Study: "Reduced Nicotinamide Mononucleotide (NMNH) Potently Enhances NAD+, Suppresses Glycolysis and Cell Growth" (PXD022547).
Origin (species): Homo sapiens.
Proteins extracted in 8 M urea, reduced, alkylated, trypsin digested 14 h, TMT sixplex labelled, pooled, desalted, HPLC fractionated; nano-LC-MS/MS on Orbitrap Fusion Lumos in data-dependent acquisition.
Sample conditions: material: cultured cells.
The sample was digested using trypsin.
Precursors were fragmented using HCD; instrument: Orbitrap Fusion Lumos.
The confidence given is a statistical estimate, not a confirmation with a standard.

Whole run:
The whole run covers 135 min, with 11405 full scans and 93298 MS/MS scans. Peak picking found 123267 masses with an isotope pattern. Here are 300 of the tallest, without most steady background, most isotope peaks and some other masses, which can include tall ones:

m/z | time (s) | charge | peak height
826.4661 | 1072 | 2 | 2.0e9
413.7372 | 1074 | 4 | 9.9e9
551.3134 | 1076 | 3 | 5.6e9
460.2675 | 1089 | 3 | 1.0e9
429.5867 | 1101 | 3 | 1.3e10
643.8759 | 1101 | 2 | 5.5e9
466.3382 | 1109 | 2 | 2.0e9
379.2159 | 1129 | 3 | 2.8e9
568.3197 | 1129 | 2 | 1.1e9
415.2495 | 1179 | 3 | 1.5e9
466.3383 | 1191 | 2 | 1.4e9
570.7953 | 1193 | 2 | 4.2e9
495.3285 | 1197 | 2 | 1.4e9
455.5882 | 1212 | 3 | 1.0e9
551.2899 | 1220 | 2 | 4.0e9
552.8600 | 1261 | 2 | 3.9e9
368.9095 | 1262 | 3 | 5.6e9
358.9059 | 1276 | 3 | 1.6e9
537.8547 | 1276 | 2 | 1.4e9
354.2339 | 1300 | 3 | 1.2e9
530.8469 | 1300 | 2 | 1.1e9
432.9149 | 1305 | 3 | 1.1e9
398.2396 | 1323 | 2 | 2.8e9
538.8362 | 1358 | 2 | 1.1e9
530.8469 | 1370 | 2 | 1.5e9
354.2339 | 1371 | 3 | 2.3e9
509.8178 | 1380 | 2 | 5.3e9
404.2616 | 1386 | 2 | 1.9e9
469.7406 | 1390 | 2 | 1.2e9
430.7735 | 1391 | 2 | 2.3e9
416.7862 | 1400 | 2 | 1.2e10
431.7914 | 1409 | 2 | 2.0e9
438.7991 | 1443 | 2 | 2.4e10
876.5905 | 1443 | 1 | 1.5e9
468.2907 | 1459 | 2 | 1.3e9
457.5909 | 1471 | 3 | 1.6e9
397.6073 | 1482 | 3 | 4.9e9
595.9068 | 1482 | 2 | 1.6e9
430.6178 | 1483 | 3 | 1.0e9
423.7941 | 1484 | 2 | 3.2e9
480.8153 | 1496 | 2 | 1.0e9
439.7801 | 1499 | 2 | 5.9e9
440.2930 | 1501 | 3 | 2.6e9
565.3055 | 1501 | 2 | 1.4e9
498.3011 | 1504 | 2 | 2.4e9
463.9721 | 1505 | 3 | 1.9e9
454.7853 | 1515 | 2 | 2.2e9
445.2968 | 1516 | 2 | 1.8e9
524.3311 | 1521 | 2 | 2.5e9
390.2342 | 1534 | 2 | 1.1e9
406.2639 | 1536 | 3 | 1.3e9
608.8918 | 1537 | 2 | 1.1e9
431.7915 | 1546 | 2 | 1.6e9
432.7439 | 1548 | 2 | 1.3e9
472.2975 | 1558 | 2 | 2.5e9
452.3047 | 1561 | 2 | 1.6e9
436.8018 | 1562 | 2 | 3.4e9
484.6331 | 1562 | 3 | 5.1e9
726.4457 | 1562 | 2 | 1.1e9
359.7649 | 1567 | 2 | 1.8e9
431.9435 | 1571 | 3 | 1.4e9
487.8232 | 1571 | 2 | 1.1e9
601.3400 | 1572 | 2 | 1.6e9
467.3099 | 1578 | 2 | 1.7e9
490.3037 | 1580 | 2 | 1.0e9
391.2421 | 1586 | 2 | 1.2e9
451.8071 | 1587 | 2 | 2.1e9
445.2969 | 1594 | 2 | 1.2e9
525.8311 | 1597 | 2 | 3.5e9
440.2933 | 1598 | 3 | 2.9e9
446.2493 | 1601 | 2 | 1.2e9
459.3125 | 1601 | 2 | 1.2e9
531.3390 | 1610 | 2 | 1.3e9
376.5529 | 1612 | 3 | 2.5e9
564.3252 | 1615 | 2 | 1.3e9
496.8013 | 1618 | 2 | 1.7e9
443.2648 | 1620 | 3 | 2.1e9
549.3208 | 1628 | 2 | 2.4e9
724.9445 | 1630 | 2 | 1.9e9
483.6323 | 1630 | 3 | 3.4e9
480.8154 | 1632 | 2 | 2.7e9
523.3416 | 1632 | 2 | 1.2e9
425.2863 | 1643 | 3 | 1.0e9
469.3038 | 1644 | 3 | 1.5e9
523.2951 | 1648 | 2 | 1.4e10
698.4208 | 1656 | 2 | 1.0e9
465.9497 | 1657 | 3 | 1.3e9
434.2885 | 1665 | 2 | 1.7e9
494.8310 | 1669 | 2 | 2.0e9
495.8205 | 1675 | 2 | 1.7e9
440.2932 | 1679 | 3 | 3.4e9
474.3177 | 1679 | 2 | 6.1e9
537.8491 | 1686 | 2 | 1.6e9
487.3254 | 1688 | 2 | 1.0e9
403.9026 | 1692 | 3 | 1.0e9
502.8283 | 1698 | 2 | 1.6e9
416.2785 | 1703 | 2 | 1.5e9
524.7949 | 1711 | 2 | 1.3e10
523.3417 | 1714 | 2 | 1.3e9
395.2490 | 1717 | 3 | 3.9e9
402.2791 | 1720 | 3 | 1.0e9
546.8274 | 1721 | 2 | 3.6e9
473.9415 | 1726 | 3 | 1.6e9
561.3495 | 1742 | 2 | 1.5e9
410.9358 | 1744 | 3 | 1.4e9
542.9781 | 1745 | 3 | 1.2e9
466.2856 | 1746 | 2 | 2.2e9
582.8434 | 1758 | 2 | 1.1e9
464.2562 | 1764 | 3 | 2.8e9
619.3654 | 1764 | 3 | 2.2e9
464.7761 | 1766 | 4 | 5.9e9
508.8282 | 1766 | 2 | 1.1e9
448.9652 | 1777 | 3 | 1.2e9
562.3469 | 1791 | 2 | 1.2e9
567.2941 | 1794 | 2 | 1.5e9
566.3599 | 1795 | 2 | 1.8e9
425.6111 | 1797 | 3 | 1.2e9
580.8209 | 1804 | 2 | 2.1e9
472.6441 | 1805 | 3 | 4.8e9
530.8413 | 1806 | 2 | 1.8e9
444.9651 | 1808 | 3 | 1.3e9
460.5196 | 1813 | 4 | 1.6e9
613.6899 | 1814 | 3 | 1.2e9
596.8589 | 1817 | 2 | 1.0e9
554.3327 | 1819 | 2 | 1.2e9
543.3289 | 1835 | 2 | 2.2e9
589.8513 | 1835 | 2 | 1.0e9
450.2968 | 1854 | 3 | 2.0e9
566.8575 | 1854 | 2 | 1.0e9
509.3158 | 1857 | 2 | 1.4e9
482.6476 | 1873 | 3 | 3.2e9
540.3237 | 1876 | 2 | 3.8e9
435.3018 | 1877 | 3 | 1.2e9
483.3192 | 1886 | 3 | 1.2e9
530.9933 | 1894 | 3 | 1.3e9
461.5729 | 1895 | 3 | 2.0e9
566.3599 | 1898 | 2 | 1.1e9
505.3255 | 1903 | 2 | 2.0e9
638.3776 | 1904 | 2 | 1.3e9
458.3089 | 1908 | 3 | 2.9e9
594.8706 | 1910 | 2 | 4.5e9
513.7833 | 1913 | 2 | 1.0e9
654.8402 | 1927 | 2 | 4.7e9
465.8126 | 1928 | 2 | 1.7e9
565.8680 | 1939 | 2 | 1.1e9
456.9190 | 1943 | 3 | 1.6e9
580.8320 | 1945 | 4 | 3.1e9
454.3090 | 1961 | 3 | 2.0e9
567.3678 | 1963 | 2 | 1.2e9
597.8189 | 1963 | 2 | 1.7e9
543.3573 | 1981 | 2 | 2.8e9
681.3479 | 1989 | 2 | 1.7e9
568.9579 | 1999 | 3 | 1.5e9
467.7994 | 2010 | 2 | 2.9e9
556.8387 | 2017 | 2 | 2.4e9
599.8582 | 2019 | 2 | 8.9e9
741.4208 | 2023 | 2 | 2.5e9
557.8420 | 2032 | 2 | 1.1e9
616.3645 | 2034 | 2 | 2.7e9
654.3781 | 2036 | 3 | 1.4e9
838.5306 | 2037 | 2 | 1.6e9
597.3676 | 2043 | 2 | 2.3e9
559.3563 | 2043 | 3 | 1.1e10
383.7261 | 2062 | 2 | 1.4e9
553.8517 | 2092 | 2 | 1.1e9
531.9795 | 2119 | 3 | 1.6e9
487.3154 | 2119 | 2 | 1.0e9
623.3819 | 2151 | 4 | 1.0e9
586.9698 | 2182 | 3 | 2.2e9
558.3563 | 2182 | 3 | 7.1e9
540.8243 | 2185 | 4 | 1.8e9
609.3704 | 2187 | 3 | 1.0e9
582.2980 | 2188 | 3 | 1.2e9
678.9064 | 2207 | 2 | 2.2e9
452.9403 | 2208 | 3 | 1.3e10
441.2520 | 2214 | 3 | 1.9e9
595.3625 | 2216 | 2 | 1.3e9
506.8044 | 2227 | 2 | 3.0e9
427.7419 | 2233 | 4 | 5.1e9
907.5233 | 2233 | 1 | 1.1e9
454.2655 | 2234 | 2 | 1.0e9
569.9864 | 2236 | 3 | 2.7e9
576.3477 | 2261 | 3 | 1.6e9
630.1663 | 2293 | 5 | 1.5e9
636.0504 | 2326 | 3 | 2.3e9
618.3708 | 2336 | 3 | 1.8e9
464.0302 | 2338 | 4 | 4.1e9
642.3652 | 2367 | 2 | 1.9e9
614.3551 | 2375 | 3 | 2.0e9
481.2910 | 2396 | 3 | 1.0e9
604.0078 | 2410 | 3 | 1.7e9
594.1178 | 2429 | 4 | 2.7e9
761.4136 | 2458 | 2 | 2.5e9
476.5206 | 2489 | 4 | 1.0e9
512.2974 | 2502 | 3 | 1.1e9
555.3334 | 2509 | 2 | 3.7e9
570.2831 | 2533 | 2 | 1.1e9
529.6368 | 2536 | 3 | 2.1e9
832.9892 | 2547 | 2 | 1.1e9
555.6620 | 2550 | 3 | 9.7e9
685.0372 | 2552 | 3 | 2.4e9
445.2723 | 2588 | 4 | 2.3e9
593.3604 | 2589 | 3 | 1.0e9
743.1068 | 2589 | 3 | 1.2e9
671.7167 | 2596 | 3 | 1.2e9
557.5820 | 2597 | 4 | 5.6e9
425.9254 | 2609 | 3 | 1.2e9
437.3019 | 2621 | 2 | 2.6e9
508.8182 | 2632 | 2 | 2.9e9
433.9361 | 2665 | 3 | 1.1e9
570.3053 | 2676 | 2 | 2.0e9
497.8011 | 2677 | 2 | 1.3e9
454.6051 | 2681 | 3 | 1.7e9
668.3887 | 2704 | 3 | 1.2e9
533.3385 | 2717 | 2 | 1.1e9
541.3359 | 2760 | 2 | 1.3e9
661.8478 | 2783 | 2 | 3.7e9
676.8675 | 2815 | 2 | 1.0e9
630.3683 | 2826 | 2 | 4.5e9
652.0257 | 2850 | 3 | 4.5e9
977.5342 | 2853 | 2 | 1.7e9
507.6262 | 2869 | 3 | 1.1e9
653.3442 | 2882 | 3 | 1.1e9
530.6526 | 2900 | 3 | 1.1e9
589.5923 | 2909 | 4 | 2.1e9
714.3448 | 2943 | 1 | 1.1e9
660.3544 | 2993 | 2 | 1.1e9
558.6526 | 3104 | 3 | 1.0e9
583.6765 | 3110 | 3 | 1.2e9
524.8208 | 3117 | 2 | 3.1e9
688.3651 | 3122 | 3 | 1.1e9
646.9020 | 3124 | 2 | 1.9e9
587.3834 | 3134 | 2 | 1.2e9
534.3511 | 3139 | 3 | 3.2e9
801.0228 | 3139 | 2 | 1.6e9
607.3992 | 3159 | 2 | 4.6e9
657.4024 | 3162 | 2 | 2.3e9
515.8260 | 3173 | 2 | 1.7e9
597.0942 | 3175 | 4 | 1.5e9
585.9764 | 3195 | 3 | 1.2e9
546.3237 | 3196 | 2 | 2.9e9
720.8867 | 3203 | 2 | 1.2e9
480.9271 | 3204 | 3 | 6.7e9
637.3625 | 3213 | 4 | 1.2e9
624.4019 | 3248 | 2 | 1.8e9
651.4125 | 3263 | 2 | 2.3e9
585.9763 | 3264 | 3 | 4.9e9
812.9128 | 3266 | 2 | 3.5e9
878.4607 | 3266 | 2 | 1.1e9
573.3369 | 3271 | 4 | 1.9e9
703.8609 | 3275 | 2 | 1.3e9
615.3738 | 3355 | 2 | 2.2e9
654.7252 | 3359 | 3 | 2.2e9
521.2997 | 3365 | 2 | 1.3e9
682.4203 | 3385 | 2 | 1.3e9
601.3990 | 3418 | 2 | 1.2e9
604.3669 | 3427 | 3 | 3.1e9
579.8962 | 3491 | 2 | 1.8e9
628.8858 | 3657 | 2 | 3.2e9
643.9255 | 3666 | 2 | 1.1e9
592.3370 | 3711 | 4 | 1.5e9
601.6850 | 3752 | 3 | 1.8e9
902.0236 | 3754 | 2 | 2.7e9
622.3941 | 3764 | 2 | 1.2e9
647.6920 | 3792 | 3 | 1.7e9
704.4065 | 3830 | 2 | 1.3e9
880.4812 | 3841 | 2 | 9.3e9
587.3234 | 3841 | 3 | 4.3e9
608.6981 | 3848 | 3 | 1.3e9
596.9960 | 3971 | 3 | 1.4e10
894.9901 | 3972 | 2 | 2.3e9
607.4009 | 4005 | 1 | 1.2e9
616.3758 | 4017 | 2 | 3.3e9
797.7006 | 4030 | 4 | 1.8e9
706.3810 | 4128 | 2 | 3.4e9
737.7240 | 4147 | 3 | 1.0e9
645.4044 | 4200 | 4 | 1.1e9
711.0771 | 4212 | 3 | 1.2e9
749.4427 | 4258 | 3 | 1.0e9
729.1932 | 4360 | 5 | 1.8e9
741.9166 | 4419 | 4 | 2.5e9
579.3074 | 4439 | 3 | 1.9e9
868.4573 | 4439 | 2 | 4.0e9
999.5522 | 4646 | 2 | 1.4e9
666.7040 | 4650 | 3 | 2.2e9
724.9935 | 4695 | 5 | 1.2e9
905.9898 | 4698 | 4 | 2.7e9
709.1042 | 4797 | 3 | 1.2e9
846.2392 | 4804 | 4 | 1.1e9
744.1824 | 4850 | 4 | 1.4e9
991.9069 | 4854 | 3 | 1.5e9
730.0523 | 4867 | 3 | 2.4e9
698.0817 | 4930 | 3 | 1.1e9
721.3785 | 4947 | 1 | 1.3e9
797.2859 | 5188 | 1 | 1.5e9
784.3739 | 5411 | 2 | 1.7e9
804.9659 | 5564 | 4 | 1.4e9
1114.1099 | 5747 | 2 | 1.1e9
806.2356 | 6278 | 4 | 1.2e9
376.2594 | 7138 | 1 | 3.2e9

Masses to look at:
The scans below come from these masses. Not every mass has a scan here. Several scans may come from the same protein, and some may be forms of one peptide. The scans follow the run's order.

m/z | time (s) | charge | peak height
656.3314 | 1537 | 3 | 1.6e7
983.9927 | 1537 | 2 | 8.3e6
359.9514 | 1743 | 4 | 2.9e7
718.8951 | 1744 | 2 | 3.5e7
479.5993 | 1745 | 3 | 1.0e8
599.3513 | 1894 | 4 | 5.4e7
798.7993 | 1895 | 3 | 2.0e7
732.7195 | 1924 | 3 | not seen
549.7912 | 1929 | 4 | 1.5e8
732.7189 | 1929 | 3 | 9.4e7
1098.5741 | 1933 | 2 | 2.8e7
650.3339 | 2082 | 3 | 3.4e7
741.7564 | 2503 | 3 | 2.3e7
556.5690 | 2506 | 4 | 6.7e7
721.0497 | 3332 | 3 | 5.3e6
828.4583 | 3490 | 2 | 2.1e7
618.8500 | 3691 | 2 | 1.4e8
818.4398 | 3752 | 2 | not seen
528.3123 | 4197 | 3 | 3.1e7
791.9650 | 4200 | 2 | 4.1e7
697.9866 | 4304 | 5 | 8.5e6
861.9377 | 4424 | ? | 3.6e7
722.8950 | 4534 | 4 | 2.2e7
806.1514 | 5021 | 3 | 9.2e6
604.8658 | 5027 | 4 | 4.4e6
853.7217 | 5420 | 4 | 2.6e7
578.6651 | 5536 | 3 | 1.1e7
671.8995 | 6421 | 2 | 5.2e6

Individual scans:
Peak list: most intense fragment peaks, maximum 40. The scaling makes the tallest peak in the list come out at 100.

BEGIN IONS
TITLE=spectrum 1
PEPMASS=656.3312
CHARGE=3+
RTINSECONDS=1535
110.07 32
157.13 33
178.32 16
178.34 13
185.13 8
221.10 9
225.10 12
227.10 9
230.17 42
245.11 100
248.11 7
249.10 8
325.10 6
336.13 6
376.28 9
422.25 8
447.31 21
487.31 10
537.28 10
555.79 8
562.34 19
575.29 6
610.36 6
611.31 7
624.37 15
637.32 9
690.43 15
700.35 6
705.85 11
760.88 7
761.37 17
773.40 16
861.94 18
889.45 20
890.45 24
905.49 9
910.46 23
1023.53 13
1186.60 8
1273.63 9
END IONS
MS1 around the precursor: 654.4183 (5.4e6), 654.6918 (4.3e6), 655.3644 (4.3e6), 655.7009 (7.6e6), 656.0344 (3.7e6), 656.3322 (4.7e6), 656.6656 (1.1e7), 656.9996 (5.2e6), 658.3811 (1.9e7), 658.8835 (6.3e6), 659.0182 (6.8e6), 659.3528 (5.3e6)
Top hit: ALQHSYLHK(+229.16)DEGNPE
Posterior probability: 85%
Other contenders: something else 15%
From: Cyclin-dependent kinase 4 (CDK4, P11802)
Assignments: {"y2+": 245.11, "intact tag": 230.17, "a2+": 157.13, "immonium H": 110.07, "b13++": 861.94, "b5+": 537.28, "y2-H2O+": 227.10, "b2+": 185.13, "b6+": 700.35}

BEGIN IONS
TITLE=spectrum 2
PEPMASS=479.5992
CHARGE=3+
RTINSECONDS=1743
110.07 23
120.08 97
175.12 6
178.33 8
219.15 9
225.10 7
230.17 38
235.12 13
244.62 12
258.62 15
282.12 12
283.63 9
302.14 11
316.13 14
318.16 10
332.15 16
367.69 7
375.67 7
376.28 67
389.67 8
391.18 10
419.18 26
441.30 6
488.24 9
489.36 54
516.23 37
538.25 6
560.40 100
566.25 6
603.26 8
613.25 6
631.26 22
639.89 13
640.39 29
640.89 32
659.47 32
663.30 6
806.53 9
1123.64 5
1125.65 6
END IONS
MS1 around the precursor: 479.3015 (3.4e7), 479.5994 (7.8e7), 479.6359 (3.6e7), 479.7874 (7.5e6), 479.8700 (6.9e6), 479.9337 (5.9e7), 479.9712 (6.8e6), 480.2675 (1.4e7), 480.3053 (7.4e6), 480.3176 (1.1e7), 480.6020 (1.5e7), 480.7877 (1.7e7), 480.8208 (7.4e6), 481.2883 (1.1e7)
Top hit: DPHSGHFVALK(+229.16)
Posterior probability: 99%
From: Cyclin-dependent kinase 4 (CDK4, P11802)
Assignments: {"y3+": 560.40, "immonium F": 120.08, "y1+": 376.28, "y2+": 489.36, "intact tag": 230.17, "internal PHSGH": 516.23, "y4+": 659.47, "internal HSGH": 419.18, "immonium H": 110.07, "b6+": 631.26, "b6++": 316.13, "internal PH": 235.12, "internal HSG": 282.12, "y5+": 806.53, "a6+": 603.26, "b7++": 389.67, "internal HS": 225.10, "internal PHSGHF": 663.30, "b6-H2O+": 613.25}

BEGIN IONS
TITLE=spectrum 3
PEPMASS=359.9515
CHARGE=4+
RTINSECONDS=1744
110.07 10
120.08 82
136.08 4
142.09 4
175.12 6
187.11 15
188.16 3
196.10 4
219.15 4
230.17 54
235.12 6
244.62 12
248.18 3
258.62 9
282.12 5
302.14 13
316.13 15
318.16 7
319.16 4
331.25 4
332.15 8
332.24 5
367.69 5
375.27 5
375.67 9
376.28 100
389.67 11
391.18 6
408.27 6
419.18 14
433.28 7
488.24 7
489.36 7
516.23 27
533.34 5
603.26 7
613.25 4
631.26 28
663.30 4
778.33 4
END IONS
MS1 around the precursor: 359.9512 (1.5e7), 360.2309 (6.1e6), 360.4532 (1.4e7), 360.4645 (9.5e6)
Same neutral mass as scan 2, at another charge and at about the same time. Recurring here: that scan's b6+, b6++, b7++, y1+ and y2+.
Top hit: DPHSGHFVALK(+229.16)
Posterior probability: 65%
Other contenders: something else 35%
From: Cyclin-dependent kinase 4 (CDK4, P11802), if the peptide is right
Assignments: {"y1+": 376.28, "immonium F": 120.08, "intact tag": 230.17, "b6+": 631.26, "internal PHSGH": 516.23, "b6++": 316.13, "internal HSGH": 419.18, "b7++": 389.67, "immonium H": 110.07, "y2+": 489.36, "a6+": 603.26, "internal PH": 235.12, "internal HSG": 282.12, "b6-H2O+": 613.25, "internal PHSGHF": 663.30, "b7+": 778.33}

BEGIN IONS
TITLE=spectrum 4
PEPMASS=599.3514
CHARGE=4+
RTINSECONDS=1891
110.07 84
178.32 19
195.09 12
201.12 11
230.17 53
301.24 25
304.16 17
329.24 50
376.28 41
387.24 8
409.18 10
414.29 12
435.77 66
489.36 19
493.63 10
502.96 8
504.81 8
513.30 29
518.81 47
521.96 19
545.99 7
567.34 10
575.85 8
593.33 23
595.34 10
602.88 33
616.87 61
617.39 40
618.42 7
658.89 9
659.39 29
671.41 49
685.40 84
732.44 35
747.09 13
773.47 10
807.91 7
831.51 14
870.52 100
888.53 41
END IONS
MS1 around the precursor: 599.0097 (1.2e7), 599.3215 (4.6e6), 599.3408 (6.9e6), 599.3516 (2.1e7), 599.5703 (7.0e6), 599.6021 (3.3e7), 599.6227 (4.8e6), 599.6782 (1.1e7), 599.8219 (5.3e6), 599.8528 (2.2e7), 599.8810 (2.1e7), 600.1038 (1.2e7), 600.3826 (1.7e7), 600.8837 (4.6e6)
Top hit: (+229.16)-GATYGK(+229.16)PVHHGVN(+0.98)QLK(+229.16)
Posterior probability: 80%
Other contenders: (+229.16)-GATYGK(+229.16)PVHHGVNQ(+0.98)LK(+229.16) 15%
The site of the modification is ambiguous.
From: Large ribosomal subunit protein eL15 (RPL15, P61313)
Assignments (best match): {"immonium H": 110.07, "b9++": 685.40, "b8++": 616.87, "intact tag": 230.17, "b6++": 518.81, "y6+": 888.53, "y1+": 376.28, "y4+": 732.44, "y7++": 513.30, "b13+++": 593.33, "b11+++": 521.96, "y2+": 489.36, "y5+": 831.51, "internal HG": 195.09, "internal HGVN(+0.98)": 409.18, "b7++": 567.34, "b10+++": 502.96}

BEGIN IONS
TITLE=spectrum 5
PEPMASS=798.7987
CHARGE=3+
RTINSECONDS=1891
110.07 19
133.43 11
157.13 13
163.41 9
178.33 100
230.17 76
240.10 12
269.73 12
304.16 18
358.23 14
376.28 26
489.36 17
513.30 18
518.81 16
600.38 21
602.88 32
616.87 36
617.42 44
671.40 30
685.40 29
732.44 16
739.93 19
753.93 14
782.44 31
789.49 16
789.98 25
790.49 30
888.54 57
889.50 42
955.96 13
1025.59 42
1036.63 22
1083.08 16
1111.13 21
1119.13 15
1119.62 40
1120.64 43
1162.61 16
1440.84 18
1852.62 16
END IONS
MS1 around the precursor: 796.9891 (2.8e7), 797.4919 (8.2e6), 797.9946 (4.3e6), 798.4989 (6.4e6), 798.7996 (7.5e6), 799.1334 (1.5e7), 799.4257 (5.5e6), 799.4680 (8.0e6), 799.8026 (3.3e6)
Top hit: (+229.16)-GATYGK(+229.16)PVHHGVN(+0.98)QLK(+229.16)
Posterior probability: 99%
From: Large ribosomal subunit protein eL15 (RPL15, P61313)
Assignments: {"intact tag": 230.17, "y6+": 888.54, "y3+": 617.42, "b13++": 889.50, "y7+": 1025.59, "b8++": 616.87, "b11++": 782.44, "b9++": 685.40, "y1+": 376.28, "b6+": 1036.63, "y3-NH3+": 600.38, "immonium H": 110.07, "y7++": 513.30, "y2+": 489.36, "b6++": 518.81, "y4+": 732.44, "b2+": 358.23, "b10++": 753.93}

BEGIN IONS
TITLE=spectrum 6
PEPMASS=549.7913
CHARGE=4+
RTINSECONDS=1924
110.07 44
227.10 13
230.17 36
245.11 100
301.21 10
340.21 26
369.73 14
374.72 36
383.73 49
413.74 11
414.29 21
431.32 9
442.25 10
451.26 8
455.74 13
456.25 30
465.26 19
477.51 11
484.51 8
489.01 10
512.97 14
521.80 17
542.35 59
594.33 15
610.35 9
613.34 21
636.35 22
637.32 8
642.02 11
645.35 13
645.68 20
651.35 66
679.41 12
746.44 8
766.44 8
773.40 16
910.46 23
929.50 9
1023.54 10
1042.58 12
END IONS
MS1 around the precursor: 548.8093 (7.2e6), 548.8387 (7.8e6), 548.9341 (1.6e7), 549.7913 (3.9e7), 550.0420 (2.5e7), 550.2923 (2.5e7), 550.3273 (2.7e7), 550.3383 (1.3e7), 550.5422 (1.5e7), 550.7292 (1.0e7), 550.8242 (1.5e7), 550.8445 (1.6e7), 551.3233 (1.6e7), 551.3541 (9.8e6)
Relative to scan 1, the neutral mass is about 229.16 Da heavier. The peaks in common include that scan's y2+. Moved by the same mass: that scan's b2+ to 414.29, b5+ to 766.44, b6+ to 929.50.
Top hit: (+229.16)-ALQHSYLHK(+229.16)DEGNPE
Posterior probability: 99%
From: Cyclin-dependent kinase 4 (CDK4, P11802)
Assignments: {"y2+": 245.11, "b13+++": 651.35, "b3+": 542.35, "b5++": 383.73, "immonium H": 110.07, "intact tag": 230.17, "b5-H2O++": 374.72, "b6-H2O++": 456.25, "b4++": 340.21, "b2+": 414.29, "b12+++": 613.34, "b6++": 465.26, "b7++": 521.80, "b11+++": 594.33, "b9+++": 512.97, "y2-H2O+": 227.10, "b7+": 1042.58, "b4+": 679.41, "b1+": 301.21, "internal HK(+229.16)D": 610.35, "b6+": 929.50, "b5+": 766.44}

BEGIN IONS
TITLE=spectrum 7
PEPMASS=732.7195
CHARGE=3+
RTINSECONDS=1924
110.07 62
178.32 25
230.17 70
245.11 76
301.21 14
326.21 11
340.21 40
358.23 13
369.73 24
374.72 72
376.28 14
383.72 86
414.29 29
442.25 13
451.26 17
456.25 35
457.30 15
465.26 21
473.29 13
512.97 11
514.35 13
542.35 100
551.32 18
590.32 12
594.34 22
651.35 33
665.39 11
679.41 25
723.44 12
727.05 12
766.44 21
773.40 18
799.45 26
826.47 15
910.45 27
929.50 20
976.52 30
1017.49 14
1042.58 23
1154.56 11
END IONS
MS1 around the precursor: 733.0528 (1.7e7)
Same neutral mass as scan 6, in a different charge state and at about the same time. Shared peaks include scan 6's b4+, b4++, b5+, b5++, b6+, b6++, b7+ and y2+.
Top hit: (+229.16)-ALQHSYLHK(+229.16)DEGNPE
Posterior probability: 99%
From: Cyclin-dependent kinase 4 (CDK4, P11802)
Assignments: {"b3+": 542.35, "b5++": 383.72, "y2+": 245.11, "b5-H2O++": 374.72, "intact tag": 230.17, "immonium H": 110.07, "b4++": 340.21, "b6-H2O++": 456.25, "b13++": 976.52, "b2+": 414.29, "b4+": 679.41, "b7+": 1042.58, "b6++": 465.26, "b5+": 766.44, "b6+": 929.50, "b10++": 826.47, "b1+": 301.21, "internal K(+229.16)D": 473.29, "a3+": 514.35, "b8++": 590.32, "prec-NH3+++": 727.05, "y8+": 1154.56}

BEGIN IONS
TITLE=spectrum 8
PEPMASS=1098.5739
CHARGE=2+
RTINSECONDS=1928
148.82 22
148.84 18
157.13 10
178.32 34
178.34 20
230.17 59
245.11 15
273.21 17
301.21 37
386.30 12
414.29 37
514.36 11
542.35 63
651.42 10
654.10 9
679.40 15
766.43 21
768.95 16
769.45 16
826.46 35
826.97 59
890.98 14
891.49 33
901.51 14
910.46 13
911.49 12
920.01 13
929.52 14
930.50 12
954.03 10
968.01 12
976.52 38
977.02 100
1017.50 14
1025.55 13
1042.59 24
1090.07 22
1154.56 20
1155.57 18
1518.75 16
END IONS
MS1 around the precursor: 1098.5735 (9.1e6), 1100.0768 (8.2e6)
The same neutral mass as scan 6, in a different charge state and at about the same time. The peaks in common include scan 6's b1+, b2+, b3+, b4+, b5+, b6+, b7+ and y2+.
Top hit: (+229.16)-ALQHSYLHK(+229.16)DEGNPE
Posterior probability: 99%
From: Cyclin-dependent kinase 4 (CDK4, P11802)
Assignments: {"b3+": 542.35, "b10++ isotope": 826.97, "intact tag": 230.17, "b13++": 976.52, "b2+": 414.29, "b1+": 301.21, "b10++": 826.46, "b7+": 1042.59, "prec-NH3++": 1090.07, "b5+": 766.43, "y8+": 1154.56, "a1+": 273.21, "b9++ isotope": 769.45, "b9++": 768.95, "y2+": 245.11, "b4+": 679.40, "b6+": 929.52, "b11++": 890.98, "y7+": 1017.50, "b7-NH3+": 1025.55, "b6-H2O+": 911.49, "a2+": 386.30, "b13-NH3++": 968.01, "a3+": 514.36}

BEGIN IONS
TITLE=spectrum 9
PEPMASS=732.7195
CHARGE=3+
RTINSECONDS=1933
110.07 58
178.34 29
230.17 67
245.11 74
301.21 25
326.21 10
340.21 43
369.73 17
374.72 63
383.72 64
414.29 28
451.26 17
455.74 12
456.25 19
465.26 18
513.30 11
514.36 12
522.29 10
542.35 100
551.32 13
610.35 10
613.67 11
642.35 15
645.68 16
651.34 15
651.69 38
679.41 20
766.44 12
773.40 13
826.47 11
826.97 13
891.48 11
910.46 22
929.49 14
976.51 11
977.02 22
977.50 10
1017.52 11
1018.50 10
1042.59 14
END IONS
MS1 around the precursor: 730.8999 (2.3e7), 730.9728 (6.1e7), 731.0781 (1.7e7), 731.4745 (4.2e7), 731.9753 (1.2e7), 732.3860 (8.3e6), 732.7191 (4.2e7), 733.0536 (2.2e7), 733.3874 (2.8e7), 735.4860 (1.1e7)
The same precursor as scan 7 and at about the same time. Recurring here: scan 7's b5+, b5++, b6+, b6++, b7+, b10++, b13++ and y2+.
Top hit: (+229.16)-ALQHSYLHK(+229.16)DEGNPE
Posterior probability: 99%
From: Cyclin-dependent kinase 4 (CDK4, P11802)
Assignments: {"b3+": 542.35, "y2+": 245.11, "intact tag": 230.17, "b5++": 383.72, "b5-H2O++": 374.72, "immonium H": 110.07, "b4++": 340.21, "b2+": 414.29, "b1+": 301.21, "b13++ isotope": 977.02, "b4+": 679.41, "b6-H2O++": 456.25, "b6++": 465.26, "b6+": 929.49, "b7+": 1042.59, "a3+": 514.36, "b5+": 766.44, "b10++": 826.47, "b13++": 976.51, "y7+": 1017.52}

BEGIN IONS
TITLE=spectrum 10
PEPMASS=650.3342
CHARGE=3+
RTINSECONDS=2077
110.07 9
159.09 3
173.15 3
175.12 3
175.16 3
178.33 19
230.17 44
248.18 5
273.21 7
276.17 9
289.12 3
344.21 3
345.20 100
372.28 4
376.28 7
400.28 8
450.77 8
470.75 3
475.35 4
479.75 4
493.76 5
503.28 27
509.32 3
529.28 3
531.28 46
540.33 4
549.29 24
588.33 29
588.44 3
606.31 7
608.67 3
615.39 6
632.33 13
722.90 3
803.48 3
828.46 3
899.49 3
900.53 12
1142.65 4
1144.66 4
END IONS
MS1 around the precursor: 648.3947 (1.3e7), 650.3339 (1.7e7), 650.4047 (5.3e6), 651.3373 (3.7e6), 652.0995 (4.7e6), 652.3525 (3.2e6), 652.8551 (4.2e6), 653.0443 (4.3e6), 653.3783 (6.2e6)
Top hit: (+229.16)-NPVHN(+0.98)GHALLM(+15.99)QDTR
Posterior probability: 35%
Other contenders: something else 65%
From: Bifunctional 3'-phosphoadenosine 5'-phosphosulfate synthase 2 (PAPSS2, O95340), if the peptide is right
Assignments: {"intact tag": 230.17, "y2+": 276.17, "immonium H": 110.07, "b7++": 493.76, "b3+": 540.33, "b8++": 529.28, "y7-CH4SO+": 828.46, "y1+": 175.12, "y8-CH4SO+": 899.49, "b1+": 344.21}

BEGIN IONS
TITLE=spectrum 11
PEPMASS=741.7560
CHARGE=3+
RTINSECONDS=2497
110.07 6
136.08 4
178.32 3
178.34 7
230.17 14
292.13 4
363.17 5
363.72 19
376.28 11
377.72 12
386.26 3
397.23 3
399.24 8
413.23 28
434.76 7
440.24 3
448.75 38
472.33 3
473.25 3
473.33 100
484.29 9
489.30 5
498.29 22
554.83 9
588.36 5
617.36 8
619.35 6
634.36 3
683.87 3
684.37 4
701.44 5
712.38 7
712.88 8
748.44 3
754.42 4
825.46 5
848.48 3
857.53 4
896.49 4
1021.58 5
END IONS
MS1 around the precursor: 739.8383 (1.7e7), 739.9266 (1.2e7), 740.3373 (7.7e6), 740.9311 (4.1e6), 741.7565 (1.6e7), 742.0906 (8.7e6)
Top hit: MK(+229.16)QHAAVLEEGVLDPK(+229.16)
Posterior probability: 98%
From: Bifunctional 3'-phosphoadenosine 5'-phosphosulfate synthase 2 (PAPSS2, O95340)
Assignments: {"y2+": 473.33, "b6++": 448.75, "b5++": 413.23, "b7++": 498.29, "intact tag": 230.17, "b4++": 377.72, "y1+": 376.28, "b8++": 554.83, "b3+": 617.36, "b11++ isotope": 712.88, "b11++": 712.38, "immonium H": 110.07, "b9++": 619.35, "b2+": 489.30, "y3+": 588.36, "y4+": 701.44, "b5+": 825.46, "b4+": 754.42, "b6+": 896.49, "y6+": 857.53, "b10++ isotope": 684.37, "b10++": 683.87}

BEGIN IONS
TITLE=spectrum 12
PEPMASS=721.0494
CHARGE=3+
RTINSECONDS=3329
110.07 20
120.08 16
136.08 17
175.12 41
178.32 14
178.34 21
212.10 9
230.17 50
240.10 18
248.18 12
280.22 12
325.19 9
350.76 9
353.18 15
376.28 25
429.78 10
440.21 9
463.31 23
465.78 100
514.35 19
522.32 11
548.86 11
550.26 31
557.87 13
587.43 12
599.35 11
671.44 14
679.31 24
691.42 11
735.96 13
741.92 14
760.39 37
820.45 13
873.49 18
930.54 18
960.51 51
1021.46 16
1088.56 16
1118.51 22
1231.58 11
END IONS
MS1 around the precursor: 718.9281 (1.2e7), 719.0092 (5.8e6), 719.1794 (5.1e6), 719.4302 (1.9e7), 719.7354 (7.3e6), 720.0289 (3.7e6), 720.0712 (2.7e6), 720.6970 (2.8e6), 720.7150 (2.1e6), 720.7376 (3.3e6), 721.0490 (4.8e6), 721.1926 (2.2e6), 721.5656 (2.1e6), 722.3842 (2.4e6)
Top hit: (+229.16)-K(+229.16)MPDLPGAVDEPYDR
Posterior probability: 99%
From: Kynurenine--oxoglutarate transaminase 1 (KYAT1, Q16773)
Assignments: {"b4++": 465.78, "intact tag": 230.17, "y1+": 175.12, "y4+": 550.26, "y5+": 679.31, "y10+": 1118.51, "b4+": 930.54, "immonium Y": 136.08, "y9+": 1021.46, "b10++": 741.92, "b1+": 587.43, "b5++": 522.32, "y11+": 1231.58, "b7++": 599.35, "internal PGAV": 325.19}

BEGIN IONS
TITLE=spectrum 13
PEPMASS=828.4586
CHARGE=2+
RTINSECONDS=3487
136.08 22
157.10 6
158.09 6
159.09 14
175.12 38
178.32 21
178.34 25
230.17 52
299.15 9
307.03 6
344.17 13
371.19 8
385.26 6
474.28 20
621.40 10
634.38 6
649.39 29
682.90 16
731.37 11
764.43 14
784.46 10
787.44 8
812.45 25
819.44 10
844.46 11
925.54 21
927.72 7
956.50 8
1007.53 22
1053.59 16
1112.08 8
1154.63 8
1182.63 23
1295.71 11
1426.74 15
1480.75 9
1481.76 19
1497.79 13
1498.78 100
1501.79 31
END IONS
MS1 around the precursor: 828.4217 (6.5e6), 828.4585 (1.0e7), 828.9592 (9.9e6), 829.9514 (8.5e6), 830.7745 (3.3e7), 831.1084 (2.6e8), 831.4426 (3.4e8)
Top hit: GAYK(+229.16)YIQELWR
Posterior probability: 99%
From: Large ribosomal subunit protein eL15 (RPL15, P61313)
Assignments: {"intact tag": 230.17, "y1+": 175.12, "b4+": 649.39, "b5+": 812.45, "b8+": 1182.63, "y7+": 1007.53, "immonium Y": 136.08, "b6+": 925.54, "y3+": 474.28, "b7+": 1053.59, "y8++": 682.90, "immonium W": 159.09, "y9++": 764.43, "y2-NH3+": 344.17, "b9+": 1295.71, "y6+": 844.46, "a8+": 1154.63, "internal IQE": 371.19, "y1-NH3+": 158.09}

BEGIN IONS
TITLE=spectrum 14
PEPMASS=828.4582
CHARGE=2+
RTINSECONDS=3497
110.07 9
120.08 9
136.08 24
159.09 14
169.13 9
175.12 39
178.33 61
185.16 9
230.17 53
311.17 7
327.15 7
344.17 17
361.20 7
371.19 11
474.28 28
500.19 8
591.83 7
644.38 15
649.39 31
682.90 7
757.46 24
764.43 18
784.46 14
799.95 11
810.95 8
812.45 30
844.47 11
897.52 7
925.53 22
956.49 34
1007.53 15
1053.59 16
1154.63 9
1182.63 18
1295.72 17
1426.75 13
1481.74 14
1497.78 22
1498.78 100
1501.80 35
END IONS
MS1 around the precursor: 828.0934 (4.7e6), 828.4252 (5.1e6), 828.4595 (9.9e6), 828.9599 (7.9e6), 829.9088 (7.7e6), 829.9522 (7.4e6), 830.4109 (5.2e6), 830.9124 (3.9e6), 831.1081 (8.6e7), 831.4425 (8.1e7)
Same precursor as scan 13 and at about the same time. Recurring here: that scan's b8+, b9+, y1+, y3+, y6+, y7+, y8++ and y9++.
Top hit: GAYK(+229.16)YIQELWR
Posterior probability: 99%
From: Large ribosomal subunit protein eL15 (RPL15, P61313)
Assignments: {"intact tag": 230.17, "y1+": 175.12, "b4+": 649.39, "b5+": 812.45, "y3+": 474.28, "immonium Y": 136.08, "b6+": 925.53, "b8+": 1182.63, "y9++": 764.43, "b9+": 1295.72, "y2-NH3+": 344.17, "b7+": 1053.59, "y7+": 1007.53, "immonium W": 159.09, "a5+": 784.46, "internal IQE": 371.19, "y10++": 799.95, "y6+": 844.47, "a8+": 1154.63, "y8++": 682.90, "y2+": 361.20, "b8++": 591.83}

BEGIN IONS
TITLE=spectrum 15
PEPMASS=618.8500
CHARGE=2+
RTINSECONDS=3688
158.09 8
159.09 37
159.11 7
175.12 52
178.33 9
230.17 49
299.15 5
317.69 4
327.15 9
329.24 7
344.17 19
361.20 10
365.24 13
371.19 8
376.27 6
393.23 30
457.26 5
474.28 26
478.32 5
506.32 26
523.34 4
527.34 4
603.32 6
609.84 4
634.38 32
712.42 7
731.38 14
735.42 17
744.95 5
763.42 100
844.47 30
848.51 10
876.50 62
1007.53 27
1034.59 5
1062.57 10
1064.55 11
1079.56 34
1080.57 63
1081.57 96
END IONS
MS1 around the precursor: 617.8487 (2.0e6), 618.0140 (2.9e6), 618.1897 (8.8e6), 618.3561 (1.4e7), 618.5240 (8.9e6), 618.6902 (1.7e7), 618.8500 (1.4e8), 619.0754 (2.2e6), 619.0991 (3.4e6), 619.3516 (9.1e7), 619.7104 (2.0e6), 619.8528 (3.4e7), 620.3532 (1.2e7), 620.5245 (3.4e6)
Against scan 14, this peptide measures about 419.22 Da lighter. Shared peaks include that scan's y1+, y2+, y3+ and y6+. Shifted by that mass: that scan's b5+ to 393.23 (b1+ here), b6+ to 506.32 (b2+ here), b7+ to 634.38 (b3+ here), b8+ to 763.42 (b4+ here), b9+ to 876.50 (b5+ here).
Top hit: (+229.16)-YIQELWR
Posterior probability: 99%
From: Large ribosomal subunit protein eL15 (RPL15, P61313)
Assignments: {"b4+": 763.42, "b5+": 876.50, "y1+": 175.12, "intact tag": 230.17, "immonium W": 159.09, "b3+": 634.38, "b1+": 393.23, "y6+": 844.47, "b2+": 506.32, "y3+": 474.28, "y2-NH3+": 344.17, "a4+": 735.42, "y5+": 731.38, "a1+": 365.24, "a5+": 848.51, "y2+": 361.20, "y1-NH3+": 158.09, "internal IQE": 371.19, "y4+": 603.32, "y3-NH3+": 457.26, "a2+": 478.32, "prec-H2O++": 609.84}

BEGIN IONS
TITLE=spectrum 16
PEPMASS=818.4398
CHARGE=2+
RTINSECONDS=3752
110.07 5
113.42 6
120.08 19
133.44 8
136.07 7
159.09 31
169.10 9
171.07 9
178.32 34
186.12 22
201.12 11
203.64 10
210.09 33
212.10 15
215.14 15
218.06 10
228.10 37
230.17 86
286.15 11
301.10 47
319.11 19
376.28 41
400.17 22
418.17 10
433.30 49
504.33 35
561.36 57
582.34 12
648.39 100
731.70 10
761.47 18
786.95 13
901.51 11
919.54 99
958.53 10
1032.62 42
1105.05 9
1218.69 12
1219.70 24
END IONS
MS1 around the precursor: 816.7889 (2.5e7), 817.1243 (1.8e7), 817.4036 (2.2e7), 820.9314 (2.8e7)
Top hit: GC(+57.02)TVWLTGLSGAGK(+229.16)
Posterior probability: 99%
From: Bifunctional 3'-phosphoadenosine 5'-phosphosulfate synthase 2 (PAPSS2, O95340) (or a close relative)
Assignments: {"y5+": 648.39, "y8+": 919.54, "intact tag": 230.17, "y4+": 561.36, "y2+": 433.30, "b3-H2O+": 301.10, "y9+": 1032.62, "y1+": 376.28, "y3+": 504.33, "immonium W": 159.09, "b4-H2O+": 400.17, "b3+": 319.11, "y6+": 761.47, "internal LT": 215.14, "y10+": 1218.69, "internal TV": 201.12, "internal VW": 286.15, "b2+": 218.06, "b4+": 418.17}

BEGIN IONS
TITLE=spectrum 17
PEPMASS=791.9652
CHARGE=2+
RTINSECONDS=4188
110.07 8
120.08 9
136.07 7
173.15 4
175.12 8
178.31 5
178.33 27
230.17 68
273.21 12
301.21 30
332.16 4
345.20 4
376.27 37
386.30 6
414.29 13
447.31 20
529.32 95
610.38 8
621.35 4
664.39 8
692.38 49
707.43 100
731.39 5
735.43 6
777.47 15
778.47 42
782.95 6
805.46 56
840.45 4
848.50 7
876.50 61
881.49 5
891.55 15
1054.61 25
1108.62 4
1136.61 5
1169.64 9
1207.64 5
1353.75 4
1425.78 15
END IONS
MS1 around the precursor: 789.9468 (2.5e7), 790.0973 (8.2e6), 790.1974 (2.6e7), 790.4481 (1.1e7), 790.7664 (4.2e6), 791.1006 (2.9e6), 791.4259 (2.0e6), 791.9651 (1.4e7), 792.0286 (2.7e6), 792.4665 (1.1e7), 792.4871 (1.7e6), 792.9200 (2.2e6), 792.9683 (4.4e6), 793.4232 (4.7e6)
Top hit: (+229.16)-ALDYLAPYAK(+229.16)
Posterior probability: 99%
From: 60S ribosome subunit biogenesis protein NIP7 homolog (NIP7, Q9Y221)
Assignments: {"y4+": 707.43, "b3+": 529.32, "intact tag": 230.17, "b6+": 876.50, "b5+": 805.46, "b4+": 692.38, "y5+": 778.47, "y1+": 376.27, "b1+": 301.21, "y7+": 1054.61, "y2+": 447.31, "a5+": 777.47, "y6+": 891.55, "b2+": 414.29, "a1+": 273.21, "y8+": 1169.64, "a4+": 664.39, "y3+": 610.38, "immonium Y": 136.07, "prec-H2O++": 782.95, "a2+": 386.30, "b8+": 1136.61, "a8+": 1108.62, "internal APY": 332.16}

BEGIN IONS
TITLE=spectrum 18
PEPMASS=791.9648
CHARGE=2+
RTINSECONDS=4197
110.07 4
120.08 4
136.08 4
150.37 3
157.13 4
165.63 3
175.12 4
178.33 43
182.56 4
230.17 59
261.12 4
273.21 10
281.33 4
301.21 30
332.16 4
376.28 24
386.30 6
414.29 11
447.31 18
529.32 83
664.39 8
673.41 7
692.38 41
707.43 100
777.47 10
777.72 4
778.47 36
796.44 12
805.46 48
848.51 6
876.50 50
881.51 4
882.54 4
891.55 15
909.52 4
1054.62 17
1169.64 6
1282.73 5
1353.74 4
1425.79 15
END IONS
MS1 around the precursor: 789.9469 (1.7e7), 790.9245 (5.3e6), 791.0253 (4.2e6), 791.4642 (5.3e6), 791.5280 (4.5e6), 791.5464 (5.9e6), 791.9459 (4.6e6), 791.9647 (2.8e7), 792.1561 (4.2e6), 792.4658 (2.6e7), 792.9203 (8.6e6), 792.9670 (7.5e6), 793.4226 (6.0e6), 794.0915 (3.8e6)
Same precursor as scan 17 and at about the same time. Shared peaks include scan 17's b6+, y1+, y2+, y4+, y5+, y6+, y7+ and y8+.
Top hit: (+229.16)-ALDYLAPYAK(+229.16)
Posterior probability: 99%
From: 60S ribosome subunit biogenesis protein NIP7 homolog (NIP7, Q9Y221)
Assignments: {"y4+": 707.43, "b3+": 529.32, "intact tag": 230.17, "b6+": 876.50, "b5+": 805.46, "b4+": 692.38, "y5+": 778.47, "b1+": 301.21, "y1+": 376.28, "y2+": 447.31, "y7+": 1054.62, "y6+": 891.55, "b2+": 414.29, "a1+": 273.21, "a5+": 777.47, "a4+": 664.39, "a6+": 848.51, "y8+": 1169.64, "y9+": 1282.73, "internal APY": 332.16, "immonium Y": 136.08, "internal PY": 261.12}

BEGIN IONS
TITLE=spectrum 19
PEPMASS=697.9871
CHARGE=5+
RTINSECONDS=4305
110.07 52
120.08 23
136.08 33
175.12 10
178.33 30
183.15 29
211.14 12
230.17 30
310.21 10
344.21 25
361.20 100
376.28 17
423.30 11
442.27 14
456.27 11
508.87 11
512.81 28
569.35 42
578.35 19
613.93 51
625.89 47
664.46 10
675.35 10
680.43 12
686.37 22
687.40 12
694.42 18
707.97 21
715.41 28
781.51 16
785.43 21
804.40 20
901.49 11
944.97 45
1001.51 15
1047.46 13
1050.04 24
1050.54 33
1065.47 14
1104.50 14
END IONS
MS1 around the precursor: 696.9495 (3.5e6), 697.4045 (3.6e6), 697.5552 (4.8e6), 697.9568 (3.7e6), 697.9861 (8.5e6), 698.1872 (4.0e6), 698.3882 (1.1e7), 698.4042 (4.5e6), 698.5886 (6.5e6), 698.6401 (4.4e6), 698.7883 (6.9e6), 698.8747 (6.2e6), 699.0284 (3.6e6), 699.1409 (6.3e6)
Top hit: GYK(+229.16)HPVLLLHPLGGWTK(+229.16)DDDVPLDWR
Posterior probability: 99%
From: Bifunctional 3'-phosphoadenosine 5'-phosphosulfate synthase 2 (PAPSS2, O95340)
Assignments: {"y2+": 361.20, "immonium H": 110.07, "b9++": 625.89, "y14++": 944.97, "b8++": 569.35, "immonium Y": 136.08, "y16++ isotope": 1050.54, "intact tag": 230.17, "internal PL-CO": 183.15, "b4+": 715.41, "b7++": 512.81, "y16++": 1050.04, "y5+": 686.37, "y6+": 785.43, "b3+": 578.35, "b10++": 694.42, "y15++": 1001.51, "internal PL": 211.14, "internal PVLL": 423.30, "b6++": 456.27, "internal PVL": 310.21, "y1+": 175.12}

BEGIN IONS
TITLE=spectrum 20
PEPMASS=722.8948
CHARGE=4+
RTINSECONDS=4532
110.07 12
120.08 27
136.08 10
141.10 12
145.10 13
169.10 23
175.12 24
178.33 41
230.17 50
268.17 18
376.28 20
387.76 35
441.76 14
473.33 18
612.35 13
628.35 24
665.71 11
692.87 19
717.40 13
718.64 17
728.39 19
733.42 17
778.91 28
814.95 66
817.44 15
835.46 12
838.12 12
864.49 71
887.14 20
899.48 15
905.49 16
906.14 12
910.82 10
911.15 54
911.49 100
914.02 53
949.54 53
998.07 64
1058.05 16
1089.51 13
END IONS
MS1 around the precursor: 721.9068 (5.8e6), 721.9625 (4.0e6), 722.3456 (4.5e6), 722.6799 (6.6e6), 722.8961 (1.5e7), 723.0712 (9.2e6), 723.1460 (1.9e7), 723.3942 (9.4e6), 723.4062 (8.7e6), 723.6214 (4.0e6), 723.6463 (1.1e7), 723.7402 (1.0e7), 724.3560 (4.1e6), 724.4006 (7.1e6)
Top hit: (+229.16)-FC(+57.02)FVK(+229.16)DEATLQAMDEK(+229.16)LR
Posterior probability: 99%
From: Kynurenine--oxoglutarate transaminase 1 (KYAT1, Q16773)
Assignments: {"intact tag": 230.17, "y4++": 387.76, "b9++": 778.91, "immonium F": 120.08, "b6++": 628.35, "y1+": 175.12, "b7++": 692.87, "b8++": 728.39, "prec-NH3++++": 718.64, "b14++": 1058.05, "b17+++": 905.49, "b11++": 899.48, "y12++": 817.44, "y10++": 717.40, "y17+++": 838.12, "b10++": 835.46}

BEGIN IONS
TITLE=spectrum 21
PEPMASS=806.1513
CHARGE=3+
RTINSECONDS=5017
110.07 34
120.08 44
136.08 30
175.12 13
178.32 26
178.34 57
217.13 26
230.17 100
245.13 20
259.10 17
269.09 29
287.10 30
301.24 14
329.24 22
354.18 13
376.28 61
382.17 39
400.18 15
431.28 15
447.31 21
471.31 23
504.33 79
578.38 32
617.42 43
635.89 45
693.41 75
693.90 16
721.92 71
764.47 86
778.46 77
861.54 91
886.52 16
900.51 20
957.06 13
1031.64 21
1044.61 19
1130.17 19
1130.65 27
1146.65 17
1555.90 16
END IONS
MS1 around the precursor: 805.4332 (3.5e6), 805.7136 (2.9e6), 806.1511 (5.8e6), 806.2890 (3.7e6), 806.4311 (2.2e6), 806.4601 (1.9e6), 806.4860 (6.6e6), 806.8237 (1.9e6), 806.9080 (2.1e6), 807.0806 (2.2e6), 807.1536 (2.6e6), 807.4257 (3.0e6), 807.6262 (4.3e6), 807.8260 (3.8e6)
Top hit: (+229.16)-VLQK(+229.16)LDDDGLPFIGAK(+229.16)
Posterior probability: 99%
From: DNA-directed RNA polymerase I subunit RPA2 (POLR1B, Q9H9Y6)
Assignments: {"intact tag": 230.17, "y6+": 861.54, "y3+": 504.33, "b10++": 778.46, "b8++": 693.41, "b9++": 721.92, "y1+": 376.28, "b7++": 635.89, "immonium F": 120.08, "y4+": 617.42, "b6++": 578.38, "internal PF-CO": 217.13, "b1+": 329.24, "y2+": 447.31, "y8+": 1031.64, "b12++": 900.51, "internal PF": 245.13, "y15++": 1044.61, "b10+": 1555.90, "y6++": 431.28, "a1+": 301.24, "b13++": 957.06}

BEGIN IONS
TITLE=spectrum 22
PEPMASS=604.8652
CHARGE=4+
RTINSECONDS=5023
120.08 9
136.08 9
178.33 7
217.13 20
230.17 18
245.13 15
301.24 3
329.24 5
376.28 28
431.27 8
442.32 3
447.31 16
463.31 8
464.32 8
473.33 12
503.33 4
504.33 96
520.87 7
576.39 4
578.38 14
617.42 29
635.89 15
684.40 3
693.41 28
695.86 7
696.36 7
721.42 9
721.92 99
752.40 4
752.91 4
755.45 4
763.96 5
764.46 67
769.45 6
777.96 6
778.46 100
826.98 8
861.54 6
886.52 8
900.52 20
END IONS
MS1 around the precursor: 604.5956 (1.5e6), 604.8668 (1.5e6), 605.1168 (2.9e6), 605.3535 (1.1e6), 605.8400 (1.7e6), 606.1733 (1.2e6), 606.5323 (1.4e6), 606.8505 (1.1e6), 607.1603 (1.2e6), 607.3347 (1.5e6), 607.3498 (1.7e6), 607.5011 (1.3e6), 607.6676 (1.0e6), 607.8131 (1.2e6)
The same neutral mass as scan 21, at another charge and at about the same time. The peaks in common include that scan's b10++, b12++, y1+, y2+, y3+, y4+, y6+ and y6++.
Top hit: (+229.16)-VLQK(+229.16)LDDDGLPFIGAK(+229.16)
Posterior probability: 99%
From: DNA-directed RNA polymerase I subunit RPA2 (POLR1B, Q9H9Y6)
Assignments: {"b10++": 778.46, "b9++": 721.92, "y3+": 504.33, "y4+": 617.42, "b8++": 693.41, "y1+": 376.28, "internal PF-CO": 217.13, "b12++": 900.52, "intact tag": 230.17, "y2+": 447.31, "internal PF": 245.13, "b7++": 635.89, "b6++": 578.38, "immonium F": 120.08, "b11++": 826.98, "b4++": 464.32, "y6++": 431.27, "b5++": 520.87, "b10-H2O++": 769.45, "y6+": 861.54, "b1+": 329.24, "b2+": 442.32, "b8-H2O++": 684.40, "a1+": 301.24}

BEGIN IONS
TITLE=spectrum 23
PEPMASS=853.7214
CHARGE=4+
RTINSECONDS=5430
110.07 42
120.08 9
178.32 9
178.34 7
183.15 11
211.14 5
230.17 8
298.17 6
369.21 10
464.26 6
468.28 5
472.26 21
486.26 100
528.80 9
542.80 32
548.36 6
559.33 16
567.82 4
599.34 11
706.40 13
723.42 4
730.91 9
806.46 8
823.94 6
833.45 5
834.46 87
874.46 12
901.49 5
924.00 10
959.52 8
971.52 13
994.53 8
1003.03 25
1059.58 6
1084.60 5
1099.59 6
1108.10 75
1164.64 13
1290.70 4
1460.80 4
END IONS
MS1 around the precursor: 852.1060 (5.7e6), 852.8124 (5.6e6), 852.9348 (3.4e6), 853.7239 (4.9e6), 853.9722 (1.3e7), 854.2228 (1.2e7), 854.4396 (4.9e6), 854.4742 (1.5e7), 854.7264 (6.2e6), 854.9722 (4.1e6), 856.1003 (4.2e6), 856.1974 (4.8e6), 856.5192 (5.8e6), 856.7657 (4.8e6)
Top hit: (+229.16)-TVEFQHIIPISAVTGEGIEELK(+229.16)NC(+57.02)IR
Posterior probability: 99%
From: GTP-binding protein 10 (GTPBP10, A4D1E9)
Assignments: {"b6++": 486.26, "b5+": 834.46, "y18++": 1108.10, "immonium H": 110.07, "b7++": 542.80, "y16++": 1003.03, "b3+": 559.33, "y19++": 1164.64, "b4+": 706.40, "b6+": 971.52, "y13++": 874.46, "b8++": 599.34, "internal IP-CO": 183.15, "internal PISA": 369.21, "y14++": 924.00, "immonium F": 120.08, "y10++": 730.91, "intact tag": 230.17, "y16-NH3++": 994.53, "a5+": 806.46, "y15++": 959.52, "y18-NH3++": 1099.59, "y12++": 823.94, "internal PIS": 298.17, "y17++": 1059.58, "internal PISAV": 468.28, "internal IP": 211.14, "b7+": 1084.60, "y10+": 1460.80, "y8+": 1290.70}

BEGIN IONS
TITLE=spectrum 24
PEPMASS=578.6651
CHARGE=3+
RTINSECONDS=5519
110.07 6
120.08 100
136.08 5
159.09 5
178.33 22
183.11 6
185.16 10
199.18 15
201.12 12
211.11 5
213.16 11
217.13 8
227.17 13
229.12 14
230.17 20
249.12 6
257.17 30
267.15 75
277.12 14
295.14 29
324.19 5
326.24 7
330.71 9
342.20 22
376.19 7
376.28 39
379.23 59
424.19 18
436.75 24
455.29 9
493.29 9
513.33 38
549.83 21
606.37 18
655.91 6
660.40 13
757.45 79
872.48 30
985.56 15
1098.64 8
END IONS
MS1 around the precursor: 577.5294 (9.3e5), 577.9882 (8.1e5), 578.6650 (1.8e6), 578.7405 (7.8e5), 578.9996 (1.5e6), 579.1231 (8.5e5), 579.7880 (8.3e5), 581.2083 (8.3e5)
Top hit: FFEVILIDPFHK(+229.16)
Posterior probability: 99%
From: Large ribosomal subunit protein eL15 (RPL15, P61313)
Assignments: {"immonium F": 120.08, "y4+": 757.45, "a2+": 267.15, "y4++": 379.23, "y1+": 376.28, "y2+": 513.33, "y5+": 872.48, "y2++": 257.17, "b2+": 295.14, "y5++": 436.75, "internal EVI": 342.20, "y7++": 549.83, "intact tag": 230.17, "y8++": 606.37, "b3+": 424.19, "internal IL-CO": 199.18, "y6+": 985.56, "internal EV": 229.12, "internal FE": 277.12, "internal IL": 227.17, "y3+": 660.40, "internal EV-CO": 201.12, "internal VI": 213.16, "internal VI-CO": 185.16, "y6++": 493.29, "internal EVIL": 455.29, "y3++": 330.71, "y7+": 1098.64, "internal FEV": 376.19, "internal VIL": 326.24, "y9++": 655.91, "immonium H": 110.07, "internal FE-CO": 249.12, "internal EVI-H2O": 324.19, "internal EV-H2O": 211.11}

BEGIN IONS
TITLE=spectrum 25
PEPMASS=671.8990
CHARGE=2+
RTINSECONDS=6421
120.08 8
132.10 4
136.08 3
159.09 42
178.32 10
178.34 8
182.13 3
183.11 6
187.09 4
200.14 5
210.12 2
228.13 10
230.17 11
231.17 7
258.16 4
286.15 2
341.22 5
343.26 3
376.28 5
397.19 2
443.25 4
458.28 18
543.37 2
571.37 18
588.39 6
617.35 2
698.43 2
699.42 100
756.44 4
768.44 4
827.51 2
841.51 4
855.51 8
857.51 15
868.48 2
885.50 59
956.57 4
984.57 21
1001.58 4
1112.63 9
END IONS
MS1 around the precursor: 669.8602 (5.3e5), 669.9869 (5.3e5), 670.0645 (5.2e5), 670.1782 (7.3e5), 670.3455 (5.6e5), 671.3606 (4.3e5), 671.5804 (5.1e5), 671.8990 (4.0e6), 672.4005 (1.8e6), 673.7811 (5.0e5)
Top hit: (+229.16)-LDLQWVQVL
Posterior probability: 99%
From: Bifunctional 3'-phosphoadenosine 5'-phosphosulfate synthase 2 (PAPSS2, O95340)
Assignments: {"b4+": 699.42, "b5+": 885.50, "immonium W": 159.09, "b6+": 984.57, "b3+": 571.37, "b2+": 458.28, "a5+": 857.51, "intact tag": 230.17, "internal VQ": 228.13, "b7+": 1112.63, "y2+": 231.17, "y3-H2O+": 341.22, "internal VQ-CO": 200.14, "a6+": 956.57, "internal WV-CO": 258.16, "y1+": 132.10, "b1+": 343.26, "a3+": 543.37, "internal WV": 286.15, "b5-NH3+": 868.48}

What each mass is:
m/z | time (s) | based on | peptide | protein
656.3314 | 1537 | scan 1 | ALQHSYLHK(+229.16)DEGNPE | CDK4
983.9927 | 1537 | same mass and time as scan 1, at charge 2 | ALQHSYLHK(+229.16)DEGNPE | CDK4
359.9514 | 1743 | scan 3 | DPHSGHFVALK(+229.16) (uncertain) | CDK4, if the peptide is right
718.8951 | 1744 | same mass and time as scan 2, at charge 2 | DPHSGHFVALK(+229.16) | CDK4
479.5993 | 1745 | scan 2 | DPHSGHFVALK(+229.16) | CDK4
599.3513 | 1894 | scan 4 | (+229.16)-GATYGK(+229.16)PVHHGVN(+0.98)QLK(+229.16) (site uncertain) | RPL15
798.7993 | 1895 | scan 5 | (+229.16)-GATYGK(+229.16)PVHHGVN(+0.98)QLK(+229.16) | RPL15
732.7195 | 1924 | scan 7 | (+229.16)-ALQHSYLHK(+229.16)DEGNPE | CDK4
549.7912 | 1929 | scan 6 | (+229.16)-ALQHSYLHK(+229.16)DEGNPE | CDK4
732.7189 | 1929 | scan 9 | (+229.16)-ALQHSYLHK(+229.16)DEGNPE | CDK4
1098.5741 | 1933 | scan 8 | (+229.16)-ALQHSYLHK(+229.16)DEGNPE | CDK4
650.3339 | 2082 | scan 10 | (+229.16)-NPVHN(+0.98)GHALLM(+15.99)QDTR (only a guess) | PAPSS2, if the peptide is right
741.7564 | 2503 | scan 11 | MK(+229.16)QHAAVLEEGVLDPK(+229.16) | PAPSS2
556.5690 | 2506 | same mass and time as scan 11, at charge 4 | MK(+229.16)QHAAVLEEGVLDPK(+229.16) | PAPSS2
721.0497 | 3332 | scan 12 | (+229.16)-K(+229.16)MPDLPGAVDEPYDR | KYAT1
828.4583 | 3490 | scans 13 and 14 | GAYK(+229.16)YIQELWR | RPL15
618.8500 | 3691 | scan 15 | (+229.16)-YIQELWR | RPL15
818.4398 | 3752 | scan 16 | GC(+57.02)TVWLTGLSGAGK(+229.16) | PAPSS2 (or a close relative)
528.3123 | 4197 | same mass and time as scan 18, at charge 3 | (+229.16)-ALDYLAPYAK(+229.16) | NIP7
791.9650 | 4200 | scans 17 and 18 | (+229.16)-ALDYLAPYAK(+229.16) | NIP7
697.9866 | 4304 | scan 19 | GYK(+229.16)HPVLLLHPLGGWTK(+229.16)DDDVPLDWR | PAPSS2
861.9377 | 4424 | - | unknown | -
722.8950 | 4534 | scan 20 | (+229.16)-FC(+57.02)FVK(+229.16)DEATLQAMDEK(+229.16)LR | KYAT1
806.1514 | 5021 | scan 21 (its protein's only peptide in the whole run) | (+229.16)-VLQK(+229.16)LDDDGLPFIGAK(+229.16) | POLR1B (rests on one peptide)
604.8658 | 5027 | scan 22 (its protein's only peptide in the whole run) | (+229.16)-VLQK(+229.16)LDDDGLPFIGAK(+229.16) | POLR1B (rests on one peptide)
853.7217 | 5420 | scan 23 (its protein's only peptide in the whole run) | (+229.16)-TVEFQHIIPISAVTGEGIEELK(+229.16)NC(+57.02)IR | GTPBP10 (rests on one peptide)
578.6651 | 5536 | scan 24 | FFEVILIDPFHK(+229.16) | RPL15
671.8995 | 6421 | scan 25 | (+229.16)-LDLQWVQVL | PAPSS2

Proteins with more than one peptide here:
- Scans 1, 2, 6, 7, 8 and 9: 2 peptides of Cyclin-dependent kinase 4 (CDK4, P11802). These scans cover residues 25-35 and 289-303 of its 303 residues. Scan 3 may belong here too.
- Scans 4, 5, 13, 14, 15 and 24: 4 peptides of Large ribosomal subunit protein eL15 (RPL15, P61313). These scans cover residues 2-12, 78-93 and 129-140 of its 204 residues.
- Scans 11, 16, 19 and 25: 4 peptides of Bifunctional 3'-phosphoadenosine 5'-phosphosulfate synthase 2 (PAPSS2, O95340). These scans cover residues 42-55, 252-260 and 433-474 of its 614 residues. 1 of the peptides could also come from a close relative. Scan 10 may belong here too.
- Scans 12 and 20: 2 peptides of Kynurenine--oxoglutarate transaminase 1 (KYAT1, Q16773). These scans cover residues 350-364 and 399-416 of its 422 residues.